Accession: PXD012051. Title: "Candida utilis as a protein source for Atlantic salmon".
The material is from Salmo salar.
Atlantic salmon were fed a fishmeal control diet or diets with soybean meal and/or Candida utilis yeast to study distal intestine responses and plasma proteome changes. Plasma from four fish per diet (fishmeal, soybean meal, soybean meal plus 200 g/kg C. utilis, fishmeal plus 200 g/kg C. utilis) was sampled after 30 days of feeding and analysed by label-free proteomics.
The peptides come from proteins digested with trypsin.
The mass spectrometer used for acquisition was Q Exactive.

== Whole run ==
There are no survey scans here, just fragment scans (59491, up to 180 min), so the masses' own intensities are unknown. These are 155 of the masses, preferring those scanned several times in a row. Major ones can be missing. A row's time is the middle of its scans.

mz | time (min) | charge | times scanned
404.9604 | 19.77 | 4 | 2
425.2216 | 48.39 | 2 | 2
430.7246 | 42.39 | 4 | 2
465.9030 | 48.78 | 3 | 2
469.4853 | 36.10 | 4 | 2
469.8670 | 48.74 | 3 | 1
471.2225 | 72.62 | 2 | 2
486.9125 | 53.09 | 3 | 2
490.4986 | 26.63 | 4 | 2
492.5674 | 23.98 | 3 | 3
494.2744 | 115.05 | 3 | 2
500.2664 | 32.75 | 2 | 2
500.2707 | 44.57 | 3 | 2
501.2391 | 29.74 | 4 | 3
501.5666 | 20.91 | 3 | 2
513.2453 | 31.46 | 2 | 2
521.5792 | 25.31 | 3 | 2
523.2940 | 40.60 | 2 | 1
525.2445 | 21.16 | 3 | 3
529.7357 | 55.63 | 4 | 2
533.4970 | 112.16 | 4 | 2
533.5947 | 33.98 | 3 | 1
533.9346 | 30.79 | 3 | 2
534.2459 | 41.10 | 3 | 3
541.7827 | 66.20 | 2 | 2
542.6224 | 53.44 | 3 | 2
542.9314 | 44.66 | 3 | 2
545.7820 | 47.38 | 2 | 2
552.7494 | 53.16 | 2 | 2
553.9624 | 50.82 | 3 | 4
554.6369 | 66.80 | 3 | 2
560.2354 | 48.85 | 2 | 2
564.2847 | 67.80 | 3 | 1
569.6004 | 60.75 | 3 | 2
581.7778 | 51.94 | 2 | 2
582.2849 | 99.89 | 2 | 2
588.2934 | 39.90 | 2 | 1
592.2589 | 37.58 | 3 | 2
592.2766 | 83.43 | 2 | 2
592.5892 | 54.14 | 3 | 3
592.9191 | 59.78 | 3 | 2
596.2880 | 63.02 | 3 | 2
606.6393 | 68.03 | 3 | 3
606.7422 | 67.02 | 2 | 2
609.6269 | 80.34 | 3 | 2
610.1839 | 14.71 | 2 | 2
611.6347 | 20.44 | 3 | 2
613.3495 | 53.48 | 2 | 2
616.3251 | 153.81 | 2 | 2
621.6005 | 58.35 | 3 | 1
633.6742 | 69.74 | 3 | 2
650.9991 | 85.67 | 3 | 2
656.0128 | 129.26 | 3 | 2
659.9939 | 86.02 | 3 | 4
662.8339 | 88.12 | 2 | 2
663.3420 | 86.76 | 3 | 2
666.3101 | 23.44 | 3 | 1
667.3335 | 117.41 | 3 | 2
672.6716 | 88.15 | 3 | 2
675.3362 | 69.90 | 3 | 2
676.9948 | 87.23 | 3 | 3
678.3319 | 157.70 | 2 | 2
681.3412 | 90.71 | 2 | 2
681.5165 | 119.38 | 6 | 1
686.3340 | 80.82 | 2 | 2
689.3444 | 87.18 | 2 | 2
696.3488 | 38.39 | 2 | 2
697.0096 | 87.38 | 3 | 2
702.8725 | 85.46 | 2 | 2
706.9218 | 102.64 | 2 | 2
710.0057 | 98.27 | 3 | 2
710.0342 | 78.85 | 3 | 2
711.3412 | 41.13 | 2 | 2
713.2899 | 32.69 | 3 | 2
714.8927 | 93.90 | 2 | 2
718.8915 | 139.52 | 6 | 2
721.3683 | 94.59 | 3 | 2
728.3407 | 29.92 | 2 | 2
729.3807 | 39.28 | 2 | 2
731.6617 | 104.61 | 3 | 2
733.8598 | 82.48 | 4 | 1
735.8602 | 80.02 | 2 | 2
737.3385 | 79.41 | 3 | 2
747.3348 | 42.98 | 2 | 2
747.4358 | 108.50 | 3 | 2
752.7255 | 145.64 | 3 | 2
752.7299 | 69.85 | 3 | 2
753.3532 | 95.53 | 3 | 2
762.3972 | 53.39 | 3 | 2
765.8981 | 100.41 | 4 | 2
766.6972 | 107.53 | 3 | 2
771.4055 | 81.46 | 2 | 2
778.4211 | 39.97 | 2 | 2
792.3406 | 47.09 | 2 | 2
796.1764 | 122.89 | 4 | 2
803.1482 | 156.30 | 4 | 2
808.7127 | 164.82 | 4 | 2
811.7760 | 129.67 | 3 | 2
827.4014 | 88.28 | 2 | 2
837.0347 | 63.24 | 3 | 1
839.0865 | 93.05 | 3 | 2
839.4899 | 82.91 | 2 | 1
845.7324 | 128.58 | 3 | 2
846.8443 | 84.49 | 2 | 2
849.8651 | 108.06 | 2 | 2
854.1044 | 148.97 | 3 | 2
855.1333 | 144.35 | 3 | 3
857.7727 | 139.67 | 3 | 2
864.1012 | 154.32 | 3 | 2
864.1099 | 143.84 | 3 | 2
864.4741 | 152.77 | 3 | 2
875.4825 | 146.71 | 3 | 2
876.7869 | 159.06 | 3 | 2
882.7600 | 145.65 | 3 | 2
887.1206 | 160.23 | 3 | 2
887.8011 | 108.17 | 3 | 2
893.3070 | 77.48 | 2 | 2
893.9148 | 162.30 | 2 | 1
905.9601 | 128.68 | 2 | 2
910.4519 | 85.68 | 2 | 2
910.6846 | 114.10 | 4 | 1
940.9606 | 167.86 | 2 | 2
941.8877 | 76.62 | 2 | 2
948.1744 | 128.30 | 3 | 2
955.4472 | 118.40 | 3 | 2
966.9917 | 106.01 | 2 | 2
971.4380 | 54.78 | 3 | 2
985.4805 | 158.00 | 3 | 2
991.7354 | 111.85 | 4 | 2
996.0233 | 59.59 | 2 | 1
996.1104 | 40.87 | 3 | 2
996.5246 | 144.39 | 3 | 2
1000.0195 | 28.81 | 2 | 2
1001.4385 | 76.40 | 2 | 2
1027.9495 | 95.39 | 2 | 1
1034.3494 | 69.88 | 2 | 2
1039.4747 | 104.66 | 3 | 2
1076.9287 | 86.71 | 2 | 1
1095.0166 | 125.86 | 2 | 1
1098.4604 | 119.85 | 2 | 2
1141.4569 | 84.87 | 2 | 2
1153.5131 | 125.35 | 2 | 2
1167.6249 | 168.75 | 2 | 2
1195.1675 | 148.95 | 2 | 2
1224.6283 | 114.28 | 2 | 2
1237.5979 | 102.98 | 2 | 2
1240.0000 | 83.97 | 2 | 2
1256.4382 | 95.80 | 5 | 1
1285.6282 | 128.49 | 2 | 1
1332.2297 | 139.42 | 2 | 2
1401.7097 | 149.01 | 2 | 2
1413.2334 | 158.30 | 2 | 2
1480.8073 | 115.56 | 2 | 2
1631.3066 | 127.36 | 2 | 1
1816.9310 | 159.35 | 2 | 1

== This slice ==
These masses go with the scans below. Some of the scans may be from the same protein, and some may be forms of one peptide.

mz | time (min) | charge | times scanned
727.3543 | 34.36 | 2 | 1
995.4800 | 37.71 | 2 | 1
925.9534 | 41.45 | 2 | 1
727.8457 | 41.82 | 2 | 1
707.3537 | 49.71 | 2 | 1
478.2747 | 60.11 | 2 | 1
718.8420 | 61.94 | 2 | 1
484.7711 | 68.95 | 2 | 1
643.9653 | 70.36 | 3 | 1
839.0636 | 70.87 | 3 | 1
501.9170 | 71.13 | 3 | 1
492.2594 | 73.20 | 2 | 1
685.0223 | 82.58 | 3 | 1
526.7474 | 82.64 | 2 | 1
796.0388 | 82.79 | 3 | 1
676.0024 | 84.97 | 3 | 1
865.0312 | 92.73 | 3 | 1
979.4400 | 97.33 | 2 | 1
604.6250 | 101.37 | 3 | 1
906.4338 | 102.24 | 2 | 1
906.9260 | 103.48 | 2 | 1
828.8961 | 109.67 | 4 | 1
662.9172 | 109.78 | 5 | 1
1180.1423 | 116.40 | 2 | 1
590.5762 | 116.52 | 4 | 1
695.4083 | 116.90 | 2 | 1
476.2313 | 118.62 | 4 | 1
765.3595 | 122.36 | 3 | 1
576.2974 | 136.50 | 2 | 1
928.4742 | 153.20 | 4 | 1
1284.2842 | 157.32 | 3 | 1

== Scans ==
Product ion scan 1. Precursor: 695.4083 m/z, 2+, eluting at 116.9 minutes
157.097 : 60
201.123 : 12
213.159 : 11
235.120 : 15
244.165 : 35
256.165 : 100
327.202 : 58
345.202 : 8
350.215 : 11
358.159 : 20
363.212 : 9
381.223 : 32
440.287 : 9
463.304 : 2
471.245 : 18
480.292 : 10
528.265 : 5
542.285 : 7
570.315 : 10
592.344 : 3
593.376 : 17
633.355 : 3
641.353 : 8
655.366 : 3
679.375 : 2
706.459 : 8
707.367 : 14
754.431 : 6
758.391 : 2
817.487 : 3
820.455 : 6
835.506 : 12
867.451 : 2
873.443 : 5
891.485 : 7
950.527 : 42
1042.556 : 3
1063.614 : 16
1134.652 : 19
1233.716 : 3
Sequence: (+43.01)-IVAIDEIIVHPK
Conf.: 90%
Peak assignments: 157.097 b(1)+; 213.159 int. IV; 235.120 int. HP; 244.165 y(2)+; 256.165 b(2)+; 327.202 b(3)+; 350.215 int. IVH; 358.159 int. IDE; 363.212 y(3)-H2O+; 381.223 y(3)+; 440.287 b(4)+; 463.304 int. IIVH; 471.245 int. IDEI; 480.292 y(4)+; 593.376 y(5)+; 706.459 y(6)+; 817.487 y(7)-H2O+; 835.506 y(7)+; 950.527 y(8)+; 1063.614 y(9)+; 1134.652 y(10)+; 1233.716 y(11)+

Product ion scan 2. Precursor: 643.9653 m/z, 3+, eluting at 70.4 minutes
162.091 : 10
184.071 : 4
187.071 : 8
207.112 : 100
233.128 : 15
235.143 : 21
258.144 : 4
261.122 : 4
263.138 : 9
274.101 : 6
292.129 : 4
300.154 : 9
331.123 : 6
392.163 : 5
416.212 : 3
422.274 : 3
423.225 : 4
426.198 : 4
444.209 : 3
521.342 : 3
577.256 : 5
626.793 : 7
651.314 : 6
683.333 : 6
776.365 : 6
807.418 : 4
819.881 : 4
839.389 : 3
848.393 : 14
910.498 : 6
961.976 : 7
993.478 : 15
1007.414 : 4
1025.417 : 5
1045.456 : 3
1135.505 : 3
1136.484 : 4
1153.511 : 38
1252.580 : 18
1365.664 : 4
Sequence: SFGSGELVC(+57.02)GERPMFEK
Conf.: 99%
Peak assignments: 187.071 int. GE; 207.112 a(2)+; 258.144 y(2)-H2O+; 274.101 int. SGE; 292.129 b(3)+; 300.154 int. GEL; 331.123 int. GSGE; 423.225 y(3)+; 577.256 y(9)++; 626.793 y(10)++; 651.314 y(5)+; 683.333 y(11)++; 776.365 y(13)++; 807.418 y(6)+; 819.881 y(14)++; 839.389 y(15)-H2O++; 848.393 y(15)++; 993.478 y(8)+; 1135.505 y(9)-H2O+; 1136.484 y(9)-NH3+; 1153.511 y(9)+; 1252.580 y(10)+; 1365.664 y(11)+

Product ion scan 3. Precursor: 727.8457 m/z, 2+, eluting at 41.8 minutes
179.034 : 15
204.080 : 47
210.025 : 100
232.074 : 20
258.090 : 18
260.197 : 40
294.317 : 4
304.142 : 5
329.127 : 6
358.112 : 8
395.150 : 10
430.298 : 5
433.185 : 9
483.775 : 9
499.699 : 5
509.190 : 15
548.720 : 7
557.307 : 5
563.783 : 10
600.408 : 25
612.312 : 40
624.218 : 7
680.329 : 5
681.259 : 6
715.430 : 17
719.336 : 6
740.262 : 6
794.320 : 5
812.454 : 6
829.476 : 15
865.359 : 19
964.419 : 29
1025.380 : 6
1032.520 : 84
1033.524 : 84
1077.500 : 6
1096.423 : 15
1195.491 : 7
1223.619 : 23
Sequence: C(+57.02)APC(+57.02)HNN(+0.98)GLAVLK
Conf.: 99%
Peak assignments: 204.080 a(2)+; 232.074 b(2)+; 258.090 int. PC(+57.02); 260.197 y(2)+; 329.127 b(3)+; 395.150 int. PC(+57.02)H; 430.298 y(4)+; 483.775 y(9)++; 509.190 int. PC(+57.02)HN; 548.720 b(10)++; 563.783 y(10)++; 600.408 y(6)+; 612.312 y(11)++; 624.218 int. PC(+57.02)HNN(+0.98); 715.430 y(7)+; 719.336 prec-NH3++; 740.262 b(6)+; 812.454 y(8)-NH3+; 829.476 y(8)+; 1025.380 b(9)+; 1096.423 b(10)+; 1195.491 b(11)+; 1223.619 y(11)+

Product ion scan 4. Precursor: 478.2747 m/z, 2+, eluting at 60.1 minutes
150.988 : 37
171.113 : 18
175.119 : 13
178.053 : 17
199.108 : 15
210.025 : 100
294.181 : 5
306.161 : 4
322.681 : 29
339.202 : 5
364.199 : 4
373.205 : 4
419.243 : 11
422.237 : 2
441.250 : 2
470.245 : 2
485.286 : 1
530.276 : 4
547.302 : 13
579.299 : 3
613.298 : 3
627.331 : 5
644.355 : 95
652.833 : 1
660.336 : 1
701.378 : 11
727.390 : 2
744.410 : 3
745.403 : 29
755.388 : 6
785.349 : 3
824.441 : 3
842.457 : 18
Sequence: LPTPQLMR
Conf.: 99%
Peak assignments: 171.113 int. PT-CO; 175.119 y(1)+; 199.108 int. PT; 294.181 b(3)-H2O+; 306.161 y(2)+; 322.681 y(5)++; 339.202 int. PQL; 364.199 y(6)-H2O++; 373.205 y(6)++; 419.243 y(3)+; 470.245 int. PQLM; 530.276 y(4)-NH3+; 547.302 y(4)+; 627.331 y(5)-NH3+; 644.355 y(5)+; 727.390 y(6)-H2O+; 745.403 y(6)+; 824.441 y(7)-H2O+; 842.457 y(7)+

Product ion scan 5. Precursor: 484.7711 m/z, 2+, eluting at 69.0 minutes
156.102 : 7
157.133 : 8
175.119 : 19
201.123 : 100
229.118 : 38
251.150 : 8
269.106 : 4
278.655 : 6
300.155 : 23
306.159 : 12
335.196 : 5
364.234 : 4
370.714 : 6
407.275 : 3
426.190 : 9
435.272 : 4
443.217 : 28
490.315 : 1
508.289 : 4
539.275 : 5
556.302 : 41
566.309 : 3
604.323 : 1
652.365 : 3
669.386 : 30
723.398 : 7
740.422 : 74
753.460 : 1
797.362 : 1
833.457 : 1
Sequence: DIALLHMR
Conf.: 99%
Peak assignments: 175.119 y(1)+; 201.123 a(2)+; 229.118 b(2)+; 251.150 int. LH; 269.106 int. HM; 278.655 y(4)++; 300.155 b(3)+; 306.159 y(2)+; 335.196 y(5)++; 364.234 int. LLH; 370.714 y(6)++; 426.190 y(3)-NH3+; 435.272 int. ALLH; 443.217 y(3)+; 539.275 y(4)-NH3+; 556.302 y(4)+; 652.365 y(5)-NH3+; 669.386 y(5)+; 723.398 y(6)-NH3+; 740.422 y(6)+

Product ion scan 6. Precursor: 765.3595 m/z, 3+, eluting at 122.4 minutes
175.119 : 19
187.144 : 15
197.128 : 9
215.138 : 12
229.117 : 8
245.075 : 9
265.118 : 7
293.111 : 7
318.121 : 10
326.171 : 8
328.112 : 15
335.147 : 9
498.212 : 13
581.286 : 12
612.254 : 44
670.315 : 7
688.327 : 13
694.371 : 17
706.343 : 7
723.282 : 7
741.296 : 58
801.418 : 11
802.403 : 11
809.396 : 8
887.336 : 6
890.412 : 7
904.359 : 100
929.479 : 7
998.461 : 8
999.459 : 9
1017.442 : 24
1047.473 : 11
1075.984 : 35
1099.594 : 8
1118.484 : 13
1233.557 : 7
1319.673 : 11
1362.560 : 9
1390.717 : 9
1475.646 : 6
Sequence: ITEFNTLLDETLYENYC(+57.02)R
Conf.: 99%
Peak assignments: 175.119 y(1)+; 187.144 a(2)+; 197.128 b(2)-H2O+; 215.138 b(2)+; 229.117 int. LD; 245.075 int. DE; 265.118 int. YE-CO; 293.111 int. YE; 318.121 y(2)-NH3+; 326.171 b(3)-H2O+; 335.147 y(2)+; 498.212 y(3)+; 612.254 y(4)+; 688.327 b(6)-H2O+; 706.343 b(6)+; 723.282 y(5)-H2O+; 741.296 y(5)+; 801.418 b(7)-H2O+; 802.403 b(7)-NH3+; 887.336 y(6)-NH3+; 904.359 y(6)+; 1017.442 y(7)+; 1118.484 y(8)+; 1362.560 y(10)+; 1390.717 b(12)+; 1475.646 y(11)+

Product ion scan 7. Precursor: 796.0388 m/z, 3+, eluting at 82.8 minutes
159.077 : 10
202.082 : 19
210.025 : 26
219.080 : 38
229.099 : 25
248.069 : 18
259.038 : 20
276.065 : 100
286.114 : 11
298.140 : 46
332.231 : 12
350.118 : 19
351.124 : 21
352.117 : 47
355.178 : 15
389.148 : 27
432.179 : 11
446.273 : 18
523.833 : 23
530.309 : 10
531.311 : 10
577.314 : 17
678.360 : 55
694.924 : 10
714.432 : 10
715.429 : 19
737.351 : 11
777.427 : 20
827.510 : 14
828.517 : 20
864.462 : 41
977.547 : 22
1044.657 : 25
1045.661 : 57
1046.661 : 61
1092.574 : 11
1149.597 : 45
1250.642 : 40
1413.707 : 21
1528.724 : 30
Sequence: DC(+57.02)LANNGLDYTGDLSVTMNGKK
Conf.: 99%
Peak assignments: 159.077 int. TG; 248.069 a(2)+; 276.065 b(2)+; 286.114 int. NNG; 332.231 y(3)+; 389.148 b(3)+; 446.273 y(4)+; 577.314 y(5)+; 678.360 y(6)+; 777.427 y(7)+; 864.462 y(8)+; 977.547 y(9)+; 1092.574 y(10)+; 1149.597 y(11)+; 1250.642 y(12)+; 1413.707 y(13)+; 1528.724 y(14)+

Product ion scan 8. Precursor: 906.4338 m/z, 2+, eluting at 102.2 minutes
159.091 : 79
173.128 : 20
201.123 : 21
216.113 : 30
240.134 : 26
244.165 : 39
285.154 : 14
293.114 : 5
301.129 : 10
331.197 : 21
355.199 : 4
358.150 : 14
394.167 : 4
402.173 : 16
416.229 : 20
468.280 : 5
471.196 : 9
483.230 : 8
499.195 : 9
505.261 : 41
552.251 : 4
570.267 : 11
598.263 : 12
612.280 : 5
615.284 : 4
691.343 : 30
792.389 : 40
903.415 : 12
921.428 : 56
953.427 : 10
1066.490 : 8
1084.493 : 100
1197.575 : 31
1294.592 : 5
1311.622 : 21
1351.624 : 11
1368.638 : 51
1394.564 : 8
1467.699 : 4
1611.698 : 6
Sequence: VTGWGNLYETWSSSPK
Conf.: 99%
Peak assignments: 159.091 immonium W; 173.128 a(2)+; 201.123 b(2)+; 240.134 b(3)-H2O+; 244.165 y(2)+; 285.154 int. GNL; 293.114 int. YE; 301.129 int. GWG; 331.197 y(3)+; 358.150 int. WGN; 402.173 int. TGWG; 483.230 b(5)-H2O+; 505.261 y(5)+; 598.263 b(6)-NH3+; 615.284 b(6)+; 691.343 y(6)+; 792.389 y(7)+; 903.415 y(8)-H2O+; 921.428 y(8)+; 1066.490 y(9)-H2O+; 1084.493 y(9)+; 1197.575 y(10)+; 1294.592 y(11)-NH3+; 1311.622 y(11)+; 1351.624 y(12)-NH3+; 1368.638 y(12)+

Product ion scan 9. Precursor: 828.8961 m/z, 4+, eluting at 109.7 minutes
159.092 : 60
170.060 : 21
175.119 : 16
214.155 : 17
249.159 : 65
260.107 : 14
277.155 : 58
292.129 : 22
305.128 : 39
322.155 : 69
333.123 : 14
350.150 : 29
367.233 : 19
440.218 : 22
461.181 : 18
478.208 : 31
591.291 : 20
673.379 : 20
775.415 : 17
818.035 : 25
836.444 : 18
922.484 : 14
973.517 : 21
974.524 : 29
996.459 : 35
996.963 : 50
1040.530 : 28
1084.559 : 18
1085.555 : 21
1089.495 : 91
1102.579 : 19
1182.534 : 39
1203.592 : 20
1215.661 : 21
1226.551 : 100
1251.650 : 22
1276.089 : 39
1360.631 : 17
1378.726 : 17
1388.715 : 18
Sequence: WYQIGIVSWGEGC(+57.02)DRDGKYGFYTHLFR isolated at M+2
Conf.: 90%
Peak assignments: 159.092 immonium W; 175.119 y(1)+; 292.129 int. YQ; 322.155 a(2)+; 350.150 b(2)+; 461.181 b(3)-NH3+; 478.208 b(3)+; 591.291 b(4)+; 673.379 y(5)+; 836.444 y(6)+; 996.459 y(16)++; 996.963 y(16)++ isotope; 1040.530 y(8)+; 1089.495 y(18)++; 1182.534 y(19)++; 1203.592 y(9)+; 1360.631 y(23)++; 1388.715 y(11)+

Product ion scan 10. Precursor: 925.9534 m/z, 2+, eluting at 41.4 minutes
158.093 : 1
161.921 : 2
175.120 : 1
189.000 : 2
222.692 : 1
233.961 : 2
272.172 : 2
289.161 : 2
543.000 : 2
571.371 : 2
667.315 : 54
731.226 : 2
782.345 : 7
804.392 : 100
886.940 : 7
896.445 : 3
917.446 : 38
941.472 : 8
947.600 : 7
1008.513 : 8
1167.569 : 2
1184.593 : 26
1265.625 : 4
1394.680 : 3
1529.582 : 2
Sequence: KDGREQELIDSYQGGR
Conf.: 99%
Peak assignments: 158.093 y(1)-NH3+; 175.120 y(1)+; 289.161 y(3)+; 667.315 y(6)+; 782.345 y(7)+; 804.392 y(14)++; 917.446 prec-NH3++; 1008.513 y(9)+; 1167.569 b(10)-NH3+; 1184.593 b(10)+; 1265.625 y(11)+; 1394.680 y(12)+

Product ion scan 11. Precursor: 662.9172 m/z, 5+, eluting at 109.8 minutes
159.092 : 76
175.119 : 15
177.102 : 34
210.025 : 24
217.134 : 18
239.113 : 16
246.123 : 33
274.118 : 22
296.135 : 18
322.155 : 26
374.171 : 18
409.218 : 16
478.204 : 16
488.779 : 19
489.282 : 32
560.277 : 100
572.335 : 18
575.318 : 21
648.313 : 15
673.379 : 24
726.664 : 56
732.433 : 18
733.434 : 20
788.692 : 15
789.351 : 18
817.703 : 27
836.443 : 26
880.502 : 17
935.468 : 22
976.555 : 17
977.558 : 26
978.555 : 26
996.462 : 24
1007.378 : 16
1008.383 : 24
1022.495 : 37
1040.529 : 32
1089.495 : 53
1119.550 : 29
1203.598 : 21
Sequence: WYQIGIVSWGEGC(+57.02)DRDGKYGFYTHLFR
Conf.: 90%
Peak assignments: 159.092 immonium W; 175.119 y(1)+; 239.113 int. TH; 246.123 int. SW-CO; 274.118 int. SW; 322.155 a(2)+; 478.204 b(3)+; 572.335 y(4)+; 648.313 b(5)+; 673.379 y(5)+; 726.664 y(18)+++; 788.692 y(19)+++; 817.703 y(20)+++; 836.443 y(6)+; 996.462 y(16)++; 1040.529 y(8)+; 1089.495 y(18)++; 1203.598 y(9)+

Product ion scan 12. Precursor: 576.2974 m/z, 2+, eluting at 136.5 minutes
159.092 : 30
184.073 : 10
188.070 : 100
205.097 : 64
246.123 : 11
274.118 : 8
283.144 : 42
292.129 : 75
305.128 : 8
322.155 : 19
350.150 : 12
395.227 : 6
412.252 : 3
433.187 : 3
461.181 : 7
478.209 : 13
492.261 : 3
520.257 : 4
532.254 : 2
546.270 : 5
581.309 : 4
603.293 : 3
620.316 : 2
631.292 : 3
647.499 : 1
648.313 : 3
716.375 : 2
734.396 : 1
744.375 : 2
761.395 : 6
Sequence: WYQIGIVSW
Conf.: 99%
Peak assignments: 159.092 immonium W; 205.097 y(1)+; 274.118 y(2)-H2O+; 292.129 y(2)+; 322.155 a(2)+; 350.150 b(2)+; 412.252 int. QIGI; 461.181 b(3)-NH3+; 478.209 b(3)+; 620.316 a(5)+; 631.292 b(5)-NH3+; 648.313 b(5)+; 744.375 b(6)-NH3+; 761.395 b(6)+

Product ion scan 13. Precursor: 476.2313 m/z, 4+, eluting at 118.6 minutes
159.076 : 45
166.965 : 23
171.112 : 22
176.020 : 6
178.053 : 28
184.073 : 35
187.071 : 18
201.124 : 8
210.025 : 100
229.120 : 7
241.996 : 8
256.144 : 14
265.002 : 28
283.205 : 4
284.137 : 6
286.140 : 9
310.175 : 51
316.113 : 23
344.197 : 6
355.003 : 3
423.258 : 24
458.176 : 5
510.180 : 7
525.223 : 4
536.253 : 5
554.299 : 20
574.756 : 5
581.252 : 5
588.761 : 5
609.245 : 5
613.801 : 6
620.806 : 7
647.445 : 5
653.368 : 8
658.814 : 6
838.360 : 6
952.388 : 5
Sequence: GIDAEVASAPWQVMLYK with an aluminium ion in place of three protons (+23.958 Da) (unlocalised)
Conf.: 90%
Peak assignments: 171.112 b(2)+; 286.140 b(3)+; 310.175 y(2)+; 344.197 int. VML; 423.258 y(3)+; 510.180 b(5)+; 554.299 y(4)+; 581.252 a(6)+; 609.245 b(6)+; 653.368 y(5)+

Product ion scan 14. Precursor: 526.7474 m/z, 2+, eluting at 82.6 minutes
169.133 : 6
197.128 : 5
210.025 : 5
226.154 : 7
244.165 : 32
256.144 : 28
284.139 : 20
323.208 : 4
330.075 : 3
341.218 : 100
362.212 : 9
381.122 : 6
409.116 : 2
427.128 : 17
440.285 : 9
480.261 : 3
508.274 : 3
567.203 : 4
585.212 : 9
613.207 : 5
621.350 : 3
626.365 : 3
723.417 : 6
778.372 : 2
Sequence: C(+39.99)GEPWVPPK
Conf.: 70%
Not ruled out: none of these (prob. 30%)
Peak assignments: 169.133 int. VP-CO; 197.128 int. VP; 226.154 y(2)-H2O+; 244.165 y(2)+; 256.144 int. PW-CO; 284.139 int. PW; 323.208 y(3)-H2O+; 330.075 b(3)+; 341.218 y(3)+; 362.212 y(6)++; 409.116 b(4)-H2O+; 427.128 b(4)+; 440.285 y(4)+; 480.261 int. PWVP; 585.212 a(5)+; 613.207 b(5)+; 626.365 y(5)+; 723.417 y(6)+

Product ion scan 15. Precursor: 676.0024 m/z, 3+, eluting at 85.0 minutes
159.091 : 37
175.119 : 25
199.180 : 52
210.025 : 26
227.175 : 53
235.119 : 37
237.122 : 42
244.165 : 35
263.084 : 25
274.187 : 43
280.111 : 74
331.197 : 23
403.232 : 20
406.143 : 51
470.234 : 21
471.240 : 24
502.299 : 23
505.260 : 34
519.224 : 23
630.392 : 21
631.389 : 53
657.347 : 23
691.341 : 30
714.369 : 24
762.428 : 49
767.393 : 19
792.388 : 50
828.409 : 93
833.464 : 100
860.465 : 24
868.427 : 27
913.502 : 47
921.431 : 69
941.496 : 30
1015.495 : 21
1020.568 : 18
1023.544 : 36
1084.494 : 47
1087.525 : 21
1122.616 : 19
Sequence: GRVTGWGNLYETWSSSPK isolated at M+1
Conf.: 99%
Peak assignments: 159.091 immonium W; 244.165 y(2)+; 331.197 y(3)+; 505.260 y(5)+; 657.347 b(6)+; 691.341 y(6)+; 714.369 b(7)+; 792.388 y(7)+; 828.409 b(8)+; 913.502 a(9)+; 921.431 y(8)+; 941.496 b(9)+; 1084.494 y(9)+; 1087.525 b(10)-NH3+

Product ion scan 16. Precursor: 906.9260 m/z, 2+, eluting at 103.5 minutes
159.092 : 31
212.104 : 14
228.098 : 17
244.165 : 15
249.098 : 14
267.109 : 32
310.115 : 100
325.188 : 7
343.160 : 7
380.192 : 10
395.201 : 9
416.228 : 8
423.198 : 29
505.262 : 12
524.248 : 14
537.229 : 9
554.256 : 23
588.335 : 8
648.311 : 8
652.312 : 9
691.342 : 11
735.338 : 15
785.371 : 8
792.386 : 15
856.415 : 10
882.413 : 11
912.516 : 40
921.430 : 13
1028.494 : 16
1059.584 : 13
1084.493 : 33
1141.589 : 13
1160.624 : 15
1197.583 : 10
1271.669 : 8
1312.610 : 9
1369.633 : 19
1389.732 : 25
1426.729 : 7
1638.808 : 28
Relative to scan 8, this peptide measures about 0.98 Da heavier. Shared peaks include scan 8's y(2)+, y(5)+, y(6)+, y(7)+, y(8)+, y(9)+ and y(10)+. Moved by the same mass: scan 8's y(11)+ to 1312.610, y(12)+ to 1369.633.
Sequence: VTGWGN(+0.98)LYETWSSSPK
Conf.: 99%
Peak assignments: 159.092 immonium W; 244.165 y(2)+; 505.262 y(5)+; 691.342 y(6)+; 792.386 y(7)+; 921.430 y(8)+; 1084.493 y(9)+; 1197.583 y(10)+; 1312.610 y(11)+; 1369.633 y(12)+

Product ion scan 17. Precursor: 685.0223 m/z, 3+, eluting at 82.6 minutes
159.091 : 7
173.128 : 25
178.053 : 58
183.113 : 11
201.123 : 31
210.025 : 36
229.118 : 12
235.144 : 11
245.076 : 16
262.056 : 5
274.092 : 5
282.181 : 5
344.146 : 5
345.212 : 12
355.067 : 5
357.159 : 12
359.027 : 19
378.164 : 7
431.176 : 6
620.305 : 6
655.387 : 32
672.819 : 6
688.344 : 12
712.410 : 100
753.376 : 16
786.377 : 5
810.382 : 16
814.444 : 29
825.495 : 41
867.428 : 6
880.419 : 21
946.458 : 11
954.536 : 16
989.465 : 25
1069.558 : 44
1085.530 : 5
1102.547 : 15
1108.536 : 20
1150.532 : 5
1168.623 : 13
Sequence: not identified

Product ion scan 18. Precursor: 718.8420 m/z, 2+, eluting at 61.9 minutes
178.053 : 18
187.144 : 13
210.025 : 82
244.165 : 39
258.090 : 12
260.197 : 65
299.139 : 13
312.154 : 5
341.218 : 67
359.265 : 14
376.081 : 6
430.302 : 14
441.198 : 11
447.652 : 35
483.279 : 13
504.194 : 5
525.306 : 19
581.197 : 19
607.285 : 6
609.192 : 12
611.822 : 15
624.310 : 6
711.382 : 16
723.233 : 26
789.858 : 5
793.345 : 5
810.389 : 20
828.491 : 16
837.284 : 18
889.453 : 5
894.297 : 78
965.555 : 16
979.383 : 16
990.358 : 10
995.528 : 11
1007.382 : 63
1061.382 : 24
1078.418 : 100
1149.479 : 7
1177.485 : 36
Compared with scan 3, this peptide measures about 18.01 Da lighter. Recurring here: scan 3's y(2)+ and y(4)+. Shifted by that mass: scan 3's b(9)+ to 1007.382, b(10)+ to 1078.418, b(11)+ to 1177.485.
Sequence: C(+39.99)APC(+57.02)HNNGLAVLK
Conf.: 75%
Not ruled out: none of these (prob. 25%)
Peak assignments: 258.090 int. PC(+57.02); 260.197 y(2)+; 341.218 int. GLAV; 359.265 y(3)+; 430.302 y(4)+; 447.652 b(8)++; 483.279 y(9)++; 504.194 b(9)++; 581.197 a(5)+; 609.192 b(5)+; 611.822 y(11)++; 723.233 b(6)+; 828.491 y(8)+; 837.284 b(7)+; 894.297 b(8)+; 965.555 y(9)+; 979.383 a(9)+; 990.358 b(9)-NH3+; 1007.382 b(9)+; 1061.382 b(10)-NH3+; 1078.418 b(10)+; 1177.485 b(11)+

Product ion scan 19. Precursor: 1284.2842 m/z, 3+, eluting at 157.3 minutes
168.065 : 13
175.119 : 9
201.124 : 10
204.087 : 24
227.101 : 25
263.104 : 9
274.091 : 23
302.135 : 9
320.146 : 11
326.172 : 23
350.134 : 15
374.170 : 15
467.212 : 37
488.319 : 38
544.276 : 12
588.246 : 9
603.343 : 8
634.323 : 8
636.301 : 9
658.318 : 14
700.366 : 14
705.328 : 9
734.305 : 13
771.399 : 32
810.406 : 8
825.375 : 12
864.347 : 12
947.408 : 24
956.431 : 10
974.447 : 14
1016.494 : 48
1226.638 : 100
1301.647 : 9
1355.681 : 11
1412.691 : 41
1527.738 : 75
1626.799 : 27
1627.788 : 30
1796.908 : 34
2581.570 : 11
Sequence: YVYTATSGMPDFPEFM(+15.99)TVGLVN(+0.98)GEPISYYDSIIR isolated at M+1
Conf.: 90%
Peak assignments: 175.119 y(1)+; 201.124 int. TV; 227.101 int. PE; 263.104 int. DF; 374.170 int. FPE; 488.319 y(4)+; 603.343 y(5)+; 825.375 b(8)-H2O+; 1016.494 y(8)+; 1226.638 y(10)+; 1355.681 y(11)+; 1412.691 y(12)+; 1527.738 y(13)+; 1626.799 y(14)+; 1796.908 y(16)+

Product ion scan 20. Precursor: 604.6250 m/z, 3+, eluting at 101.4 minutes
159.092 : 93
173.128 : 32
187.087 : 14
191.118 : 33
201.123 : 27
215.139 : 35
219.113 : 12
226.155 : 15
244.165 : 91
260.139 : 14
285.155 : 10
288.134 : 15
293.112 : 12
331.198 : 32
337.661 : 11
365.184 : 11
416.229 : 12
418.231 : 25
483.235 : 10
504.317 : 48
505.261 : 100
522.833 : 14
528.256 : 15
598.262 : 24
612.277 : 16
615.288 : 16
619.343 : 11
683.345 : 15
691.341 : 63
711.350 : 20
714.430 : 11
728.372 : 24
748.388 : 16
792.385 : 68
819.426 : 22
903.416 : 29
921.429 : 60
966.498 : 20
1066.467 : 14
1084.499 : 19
The same neutral mass as scan 8, at another charge. Shared peaks include scan 8's b(6)+, y(2)+, y(3)+, y(5)+, y(6)+, y(7)+, y(8)+ and y(9)+.
Sequence: VTGWGNLYETWSSSPK
Conf.: 99%
Peak assignments: 159.092 immonium W; 173.128 a(2)+; 201.123 b(2)+; 226.155 y(2)-H2O+; 244.165 y(2)+; 260.139 int. TW-CO; 285.155 int. GNL; 288.134 int. TW; 293.112 int. YE; 331.198 y(3)+; 337.661 y(6)-NH3++; 418.231 y(4)+; 483.235 b(5)-H2O+; 505.261 y(5)+; 598.262 b(6)-NH3+; 615.288 b(6)+; 691.341 y(6)+; 711.350 b(7)-NH3+; 728.372 b(7)+; 792.385 y(7)+; 903.416 y(8)-H2O+; 921.429 y(8)+; 1084.499 y(9)+

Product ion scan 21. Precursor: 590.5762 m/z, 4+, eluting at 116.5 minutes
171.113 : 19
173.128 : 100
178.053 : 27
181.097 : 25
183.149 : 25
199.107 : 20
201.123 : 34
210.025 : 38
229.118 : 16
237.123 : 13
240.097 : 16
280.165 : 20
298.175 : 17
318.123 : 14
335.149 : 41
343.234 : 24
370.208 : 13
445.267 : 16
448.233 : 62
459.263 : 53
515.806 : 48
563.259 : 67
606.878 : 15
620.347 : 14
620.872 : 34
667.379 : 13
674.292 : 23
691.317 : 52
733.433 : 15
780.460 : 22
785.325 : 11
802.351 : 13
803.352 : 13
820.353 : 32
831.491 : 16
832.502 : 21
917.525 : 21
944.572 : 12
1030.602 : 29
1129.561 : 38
Sequence: SLPTVLQQIHLPIVEQDIC(+57.02)R
Conf.: 90%
Peak assignments: 171.113 int. PT-CO; 173.128 a(2)+; 181.097 int. PT-H2O; 199.107 int. PT; 201.123 b(2)+; 229.118 int. VE; 280.165 b(3)-H2O+; 298.175 b(3)+; 318.123 y(2)-NH3+; 335.149 y(2)+; 370.208 int. LQQ; 448.233 y(3)+; 563.259 y(4)+; 667.379 int. PTVLQQ; 674.292 y(5)-NH3+; 691.317 y(5)+; 802.351 y(6)-H2O+; 803.352 y(6)-H2O+ isotope; 820.353 y(6)+; 1129.561 y(9)+

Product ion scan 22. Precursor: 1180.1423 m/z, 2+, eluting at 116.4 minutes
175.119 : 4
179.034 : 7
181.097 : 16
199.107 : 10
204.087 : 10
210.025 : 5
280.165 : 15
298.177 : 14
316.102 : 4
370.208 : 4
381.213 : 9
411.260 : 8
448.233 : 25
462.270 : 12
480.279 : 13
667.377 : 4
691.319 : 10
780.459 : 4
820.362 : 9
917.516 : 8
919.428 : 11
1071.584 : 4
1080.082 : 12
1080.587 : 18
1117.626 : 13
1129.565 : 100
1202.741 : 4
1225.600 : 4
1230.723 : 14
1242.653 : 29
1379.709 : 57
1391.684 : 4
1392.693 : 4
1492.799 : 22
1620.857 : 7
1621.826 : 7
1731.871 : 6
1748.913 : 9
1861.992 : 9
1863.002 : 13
The same neutral mass as scan 21, at another charge and at about the same time. Recurring here: that scan's b(3)+, y(3)+, y(5)+, y(6)+ and y(9)+.
Sequence: SLPTVLQQIHLPIVEQDIC(+57.02)R
Conf.: 99%
Peak assignments: 175.119 y(1)+; 181.097 int. PT-H2O; 199.107 int. PT; 280.165 b(3)-H2O+; 298.177 b(3)+; 370.208 int. LQQ; 381.213 b(4)-H2O+; 411.260 int. LPTV; 448.233 y(3)+; 480.279 b(5)-H2O+; 667.377 int. PTVLQQ; 691.319 y(5)+; 820.362 y(6)+; 919.428 y(7)+; 1080.082 y(18)++; 1080.587 y(18)++ isotope; 1117.626 b(10)+; 1129.565 y(9)+; 1230.723 b(11)+; 1242.653 y(10)+; 1379.709 y(11)+; 1492.799 y(12)+; 1620.857 y(13)+; 1731.871 y(14)-NH3+; 1748.913 y(14)+; 1861.992 y(15)+; 1863.002 y(15)+ isotope

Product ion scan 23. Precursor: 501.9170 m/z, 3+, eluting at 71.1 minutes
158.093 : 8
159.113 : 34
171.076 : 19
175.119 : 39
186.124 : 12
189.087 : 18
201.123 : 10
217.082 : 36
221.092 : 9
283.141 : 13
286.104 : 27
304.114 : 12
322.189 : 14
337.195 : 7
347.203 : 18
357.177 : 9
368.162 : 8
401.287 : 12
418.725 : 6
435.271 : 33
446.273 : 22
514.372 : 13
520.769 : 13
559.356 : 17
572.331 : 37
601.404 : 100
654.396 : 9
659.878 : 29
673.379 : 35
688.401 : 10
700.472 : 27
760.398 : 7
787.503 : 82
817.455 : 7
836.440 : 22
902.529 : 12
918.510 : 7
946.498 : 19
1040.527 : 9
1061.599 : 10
Against scan 11, the neutral mass is about 1806.82 Da lighter. Recurring here: scan 11's y(1)+, y(4)+, y(5)+, y(6)+ and y(8)+.
Sequence: DGKYGFYTHLFR
Conf.: 99%
Peak assignments: 158.093 y(1)-NH3+; 175.119 y(1)+; 283.141 b(3)-H2O+; 322.189 y(2)+; 337.195 y(5)++; 368.162 int. YGF; 418.725 y(6)++; 435.271 y(3)+; 520.769 y(8)++; 572.331 y(4)+; 673.379 y(5)+; 836.440 y(6)+; 1040.527 y(8)+
Likely interfering peptide: SVTRPLYELVTAR/3 at m/z 502.29, with 347.203 y(3)+; 446.273 y(4)+; 559.356 y(5)+; 654.396 b(6)+; 688.401 y(6)+; 817.455 b(7)+; 946.498 b(8)+; 1061.599 y(9)+

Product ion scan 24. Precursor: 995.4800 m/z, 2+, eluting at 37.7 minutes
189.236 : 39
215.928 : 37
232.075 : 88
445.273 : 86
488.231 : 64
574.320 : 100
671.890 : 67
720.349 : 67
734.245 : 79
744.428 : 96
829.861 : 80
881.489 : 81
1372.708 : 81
Sequence: AC(+57.02)KQEAQEYHGIENLAK isolated at M+1
Conf.: 99%
Peak assignments: 232.075 b(2)+; 445.273 y(4)+; 488.231 b(4)+; 574.320 y(5)+; 744.428 y(7)+; 829.861 b(14)++; 881.489 y(8)+; 1372.708 y(12)+

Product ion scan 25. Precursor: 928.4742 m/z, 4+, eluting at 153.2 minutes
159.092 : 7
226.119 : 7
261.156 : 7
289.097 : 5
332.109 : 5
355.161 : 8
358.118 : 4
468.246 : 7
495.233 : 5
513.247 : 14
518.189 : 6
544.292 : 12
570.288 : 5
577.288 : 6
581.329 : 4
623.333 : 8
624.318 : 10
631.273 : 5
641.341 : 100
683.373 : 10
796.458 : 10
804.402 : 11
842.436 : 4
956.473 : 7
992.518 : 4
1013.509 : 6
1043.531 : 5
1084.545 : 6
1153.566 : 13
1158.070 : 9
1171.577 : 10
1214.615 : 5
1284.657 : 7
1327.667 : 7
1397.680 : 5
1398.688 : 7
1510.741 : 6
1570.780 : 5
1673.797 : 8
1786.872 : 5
Sequence: KSPQELLC(+57.02)GASLISDEWILTAAHC(+57.02)ILYPPWNK
Conf.: 99%
Peak assignments: 159.092 immonium W; 226.119 int. PQ; 261.156 y(2)+; 289.097 int. C(+57.02)GA; 332.109 int. SDE; 355.161 int. PQE; 468.246 int. PQEL; 495.233 int. PPWN; 518.189 int. SDEW; 544.292 y(4)+; 570.288 b(5)+; 577.288 b(11)-H2O++; 581.329 int. PQELL; 624.318 y(5)-NH3+; 641.341 y(5)+; 683.373 b(6)+; 796.458 b(7)+; 804.402 y(6)+; 842.436 y(14)++; 1013.509 b(9)+; 1084.545 b(10)+; 1153.566 b(11)-H2O+; 1171.577 b(11)+; 1284.657 b(12)+; 1327.667 y(10)+; 1397.680 b(25)++; 1398.688 y(11)+; 1570.780 y(13)+

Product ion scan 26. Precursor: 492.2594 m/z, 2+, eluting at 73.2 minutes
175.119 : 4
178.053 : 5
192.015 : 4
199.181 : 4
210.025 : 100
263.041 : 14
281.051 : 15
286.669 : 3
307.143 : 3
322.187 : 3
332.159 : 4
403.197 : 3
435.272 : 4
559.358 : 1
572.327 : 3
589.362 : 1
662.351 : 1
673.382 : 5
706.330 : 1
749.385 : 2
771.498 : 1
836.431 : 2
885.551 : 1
Relative to scan 23, the neutral mass is about 520.22 Da lighter. Recurring here: that scan's y(1)+, y(2)+, y(3)+, y(4)+, y(5)+ and y(6)+.
Sequence: FYTHLFR
Conf.: 90%
Peak assignments: 175.119 y(1)+; 286.669 y(4)++; 322.187 y(2)+; 435.272 y(3)+; 572.327 y(4)+; 673.382 y(5)+; 836.431 y(6)+

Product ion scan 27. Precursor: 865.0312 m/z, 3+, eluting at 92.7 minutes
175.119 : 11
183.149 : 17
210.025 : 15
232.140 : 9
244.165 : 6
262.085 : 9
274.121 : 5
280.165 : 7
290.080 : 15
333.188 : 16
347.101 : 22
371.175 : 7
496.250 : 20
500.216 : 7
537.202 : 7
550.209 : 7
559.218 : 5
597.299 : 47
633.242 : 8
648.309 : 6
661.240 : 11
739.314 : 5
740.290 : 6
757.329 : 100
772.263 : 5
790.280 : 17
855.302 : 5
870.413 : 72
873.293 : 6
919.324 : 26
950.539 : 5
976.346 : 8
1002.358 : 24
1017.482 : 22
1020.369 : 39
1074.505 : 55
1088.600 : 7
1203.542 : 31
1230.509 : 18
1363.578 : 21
Sequence: FDC(+57.02)THEETPLC(+57.02)EGFLC(+57.02)TYTGR
Conf.: 99%
Peak assignments: 175.119 y(1)+; 232.140 y(2)+; 262.085 int. C(+57.02)T; 274.121 int. LC(+57.02); 290.080 int. C(+57.02)E; 333.188 y(3)+; 347.101 int. C(+57.02)EG; 371.175 int. PLC(+57.02); 496.250 y(4)+; 500.216 int. PLC(+57.02)E; 550.209 b(9)-H2O++; 559.218 b(9)++; 597.299 y(5)+; 633.242 a(5)+; 661.240 b(5)+; 739.314 y(6)-H2O+; 757.329 y(6)+; 790.280 b(6)+; 870.413 y(7)+; 919.324 b(7)+; 1002.358 b(8)-H2O+; 1017.482 y(8)+; 1020.369 b(8)+; 1074.505 y(9)+; 1203.542 y(10)+; 1230.509 b(10)+; 1363.578 y(11)+

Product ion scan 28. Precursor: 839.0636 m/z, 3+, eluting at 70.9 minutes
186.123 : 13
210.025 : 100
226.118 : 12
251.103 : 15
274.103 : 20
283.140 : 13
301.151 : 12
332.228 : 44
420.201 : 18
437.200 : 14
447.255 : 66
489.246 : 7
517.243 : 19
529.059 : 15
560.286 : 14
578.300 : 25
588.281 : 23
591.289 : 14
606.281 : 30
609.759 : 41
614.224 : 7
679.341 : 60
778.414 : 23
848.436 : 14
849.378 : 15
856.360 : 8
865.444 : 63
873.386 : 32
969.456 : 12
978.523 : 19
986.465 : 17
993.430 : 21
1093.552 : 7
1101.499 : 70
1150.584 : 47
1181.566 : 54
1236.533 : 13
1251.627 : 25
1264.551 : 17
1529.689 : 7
Sequence: KDC(+57.02)LANNGLDYTGDLSVTMN(+0.98)GKK
Conf.: 90%
Peak assignments: 186.123 int. GK; 226.118 b(2)-H2O+; 274.103 int. TGD; 301.151 int. N(+0.98)GK; 332.228 y(3)+; 437.200 b(8)++; 447.255 y(4)+; 489.246 a(4)+; 517.243 b(4)+; 560.286 a(5)+; 578.300 y(5)+; 588.281 b(5)+; 679.341 y(6)+; 778.414 y(7)+; 856.360 b(8)-NH3+; 865.444 y(8)+; 873.386 b(8)+; 969.456 b(18)++; 978.523 y(9)+; 986.465 b(9)+; 1093.552 y(10)+; 1101.499 b(10)+; 1150.584 y(11)+; 1251.627 y(12)+; 1264.551 b(11)+; 1529.689 y(14)+

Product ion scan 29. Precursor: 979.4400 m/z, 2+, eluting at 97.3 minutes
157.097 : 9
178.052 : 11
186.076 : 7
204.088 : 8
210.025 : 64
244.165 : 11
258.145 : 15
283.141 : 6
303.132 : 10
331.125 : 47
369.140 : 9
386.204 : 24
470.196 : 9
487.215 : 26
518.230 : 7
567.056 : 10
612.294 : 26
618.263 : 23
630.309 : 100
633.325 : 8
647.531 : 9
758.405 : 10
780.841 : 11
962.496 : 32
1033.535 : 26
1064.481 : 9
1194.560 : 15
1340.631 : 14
Sequence: (+43.01)-ITDNMFC(+57.02)AGFKPEEQK
Conf.: 85%
Not ruled out: none of these (prob. 15%)
Peak assignments: 157.097 b(1)+; 258.145 b(2)+; 331.125 int. TDN; 386.204 y(3)-H2O+; 487.215 b(4)+; 612.294 y(5)-H2O+; 630.309 y(5)+; 758.405 y(6)+; 962.496 y(8)+; 1033.535 y(9)+; 1340.631 y(11)+

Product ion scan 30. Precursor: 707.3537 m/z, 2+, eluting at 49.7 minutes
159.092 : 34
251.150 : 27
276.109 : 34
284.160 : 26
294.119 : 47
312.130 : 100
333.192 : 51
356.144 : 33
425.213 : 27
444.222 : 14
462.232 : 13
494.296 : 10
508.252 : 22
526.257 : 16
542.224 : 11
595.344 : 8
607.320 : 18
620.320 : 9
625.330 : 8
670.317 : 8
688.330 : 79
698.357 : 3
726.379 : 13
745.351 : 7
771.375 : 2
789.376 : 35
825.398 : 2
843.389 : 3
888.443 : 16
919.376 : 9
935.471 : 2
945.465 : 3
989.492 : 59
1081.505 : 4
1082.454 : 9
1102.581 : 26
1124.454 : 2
Sequence: SSHLTVTPEEWK
Conf.: 99%
Peak assignments: 159.092 immonium W; 251.150 int. HL; 294.119 b(3)-H2O+; 312.130 b(3)+; 333.192 y(2)+; 356.144 int. PEE; 425.213 b(4)+; 444.222 y(3)-H2O+; 462.232 y(3)+; 508.252 b(5)-H2O+; 526.257 b(5)+; 542.224 int. PEEW; 607.320 b(6)-H2O+; 620.320 y(10)++; 625.330 b(6)+; 670.317 y(5)-H2O+; 688.330 y(5)+; 726.379 b(7)+; 789.376 y(6)+; 888.443 y(7)+; 989.492 y(8)+; 1081.505 b(10)+; 1102.581 y(9)+

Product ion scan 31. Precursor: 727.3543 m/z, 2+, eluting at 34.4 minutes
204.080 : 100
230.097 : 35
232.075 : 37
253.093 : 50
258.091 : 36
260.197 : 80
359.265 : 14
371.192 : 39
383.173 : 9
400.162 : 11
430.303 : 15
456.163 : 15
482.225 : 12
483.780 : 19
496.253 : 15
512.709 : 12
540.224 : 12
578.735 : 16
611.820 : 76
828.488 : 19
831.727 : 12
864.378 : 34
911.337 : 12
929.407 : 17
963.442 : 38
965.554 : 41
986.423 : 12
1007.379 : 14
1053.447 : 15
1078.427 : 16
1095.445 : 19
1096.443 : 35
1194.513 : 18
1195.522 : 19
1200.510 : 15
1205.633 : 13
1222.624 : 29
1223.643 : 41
Relative to scan 3, the neutral mass is about 0.98 Da lighter. The peaks in common include scan 3's b(2)+, y(2)+ and y(4)+. Shifted by that mass, divided by the ion's charge: that scan's b(10)+ to 1095.445, b(11)+ to 1194.513, y(8)+ to 828.488, y(11)+ to 1222.624, y(11)++ to 611.820.
Sequence: C(+57.02)APC(+57.02)HNNGLAVLK
Conf.: 99%
Peak assignments: 204.080 a(2)+; 230.097 int. PC(+57.02)-CO; 232.075 b(2)+; 258.091 int. PC(+57.02); 260.197 y(2)+; 359.265 y(3)+; 430.303 y(4)+; 456.163 b(8)++; 512.709 b(9)++; 611.820 y(11)++; 828.488 y(8)+; 965.554 y(9)+; 1007.379 b(9)-NH3+; 1078.427 b(10)-NH3+; 1095.445 b(10)+; 1194.513 b(11)+; 1195.522 b(11)+ isotope; 1222.624 y(11)+

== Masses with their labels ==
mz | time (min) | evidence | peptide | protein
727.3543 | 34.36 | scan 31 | C(+57.02)APC(+57.02)HNNGLAVLK | c8b
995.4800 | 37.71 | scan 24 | AC(+57.02)KQEAQEYHGIENLAK isolated at M+1 | c8b
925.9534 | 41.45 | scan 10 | KDGREQELIDSYQGGR | Prothrombin (A0A1S3KUC3)
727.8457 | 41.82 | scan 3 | C(+57.02)APC(+57.02)HNN(+0.98)GLAVLK | c8b
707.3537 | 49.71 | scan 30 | SSHLTVTPEEWK | Major histocompatibility complex class I-related gene protein isoform X1 (A0A1S3PYN4)
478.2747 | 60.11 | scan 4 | LPTPQLMR | c8b
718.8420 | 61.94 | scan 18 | C(+39.99)APC(+57.02)HNNGLAVLK (uncertain) | c8b, if the peptide is right
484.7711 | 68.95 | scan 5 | DIALLHMR | Prothrombin (A0A1S3KUC3)
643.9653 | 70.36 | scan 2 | SFGSGELVC(+57.02)GERPMFEK | Prothrombin (A0A1S3KUC3)
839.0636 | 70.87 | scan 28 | KDC(+57.02)LANNGLDYTGDLSVTMN(+0.98)GKK | Prothrombin (A0A1S3KUC3)
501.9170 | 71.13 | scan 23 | DGKYGFYTHLFR | Prothrombin (A0A1S3KUC3)
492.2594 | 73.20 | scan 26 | FYTHLFR | Prothrombin (A0A1S3KUC3)
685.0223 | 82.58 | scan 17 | unlabelled | -
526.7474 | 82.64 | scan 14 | C(+39.99)GEPWVPPK (uncertain) | Prothrombin (A0A1S3KUC3), if the peptide is right
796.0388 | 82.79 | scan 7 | DC(+57.02)LANNGLDYTGDLSVTMNGKK | Prothrombin (A0A1S3KUC3)
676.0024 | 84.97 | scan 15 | GRVTGWGNLYETWSSSPK isolated at M+1 | Prothrombin (A0A1S3KUC3)
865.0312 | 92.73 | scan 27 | FDC(+57.02)THEETPLC(+57.02)EGFLC(+57.02)TYTGR | c8b
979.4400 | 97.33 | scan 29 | (+43.01)-ITDNMFC(+57.02)AGFKPEEQK | Prothrombin (A0A1S3KUC3)
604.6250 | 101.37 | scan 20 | VTGWGNLYETWSSSPK | Prothrombin (A0A1S3KUC3)
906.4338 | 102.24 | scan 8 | VTGWGNLYETWSSSPK | Prothrombin (A0A1S3KUC3)
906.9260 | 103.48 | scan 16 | VTGWGN(+0.98)LYETWSSSPK | Prothrombin (A0A1S3KUC3)
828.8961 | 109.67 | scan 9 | WYQIGIVSWGEGC(+57.02)DRDGKYGFYTHLFR isolated at M+2 | Prothrombin (A0A1S3KUC3)
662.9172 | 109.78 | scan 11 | WYQIGIVSWGEGC(+57.02)DRDGKYGFYTHLFR | Prothrombin (A0A1S3KUC3)
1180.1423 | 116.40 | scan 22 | SLPTVLQQIHLPIVEQDIC(+57.02)R | Prothrombin (A0A1S3KUC3)
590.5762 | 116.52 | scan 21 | SLPTVLQQIHLPIVEQDIC(+57.02)R | Prothrombin (A0A1S3KUC3)
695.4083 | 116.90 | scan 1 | (+43.01)-IVAIDEIIVHPK | Prothrombin (A0A1S3KUC3)
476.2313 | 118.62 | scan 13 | GIDAEVASAPWQVMLYK + an aluminium ion in place of three protons (+23.958 Da) (site open) | Prothrombin (A0A1S3KUC3)
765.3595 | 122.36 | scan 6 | ITEFNTLLDETLYENYC(+57.02)R | a variant or close relative of Prothrombin (A0A1S3KUC3)
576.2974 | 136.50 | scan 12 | WYQIGIVSW | Prothrombin (A0A1S3KUC3)
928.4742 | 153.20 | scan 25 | KSPQELLC(+57.02)GASLISDEWILTAAHC(+57.02)ILYPPWNK | Prothrombin (A0A1S3KUC3)
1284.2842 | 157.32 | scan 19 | YVYTATSGMPDFPEFM(+15.99)TVGLVN(+0.98)GEPISYYDSIIR isolated at M+1 | a variant or close relative of Major histocompatibility complex class I-related gene protein isoform X1 (A0A1S3PYN4)

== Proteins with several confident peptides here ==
- Scans 1, 2, 5, 6, 7, 8, 9, 10, 11, 12, 13, 15, 16, 20, 21, 22, 23, 25, 26, 28 and 29: 17 peptides of Prothrombin (LOC106561958, A0A1S3KUC3) or of its close relatives. Scan 14 may belong here too.
- Scans 3, 4, 24, 27 and 31: 4 peptides of Complement component C8 beta chain (c8b, A0A1S3R506). These scans cover residues 763-783, 812-828, 1094-1101 and 1156-1168 of its 1242 residues. Scan 18 may belong here too.
- Scans 19 and 30: 2 peptides of Major histocompatibility complex class I-related gene protein isoform X1 (LOC106588402, A0A1S3PYN4) or of its close relatives.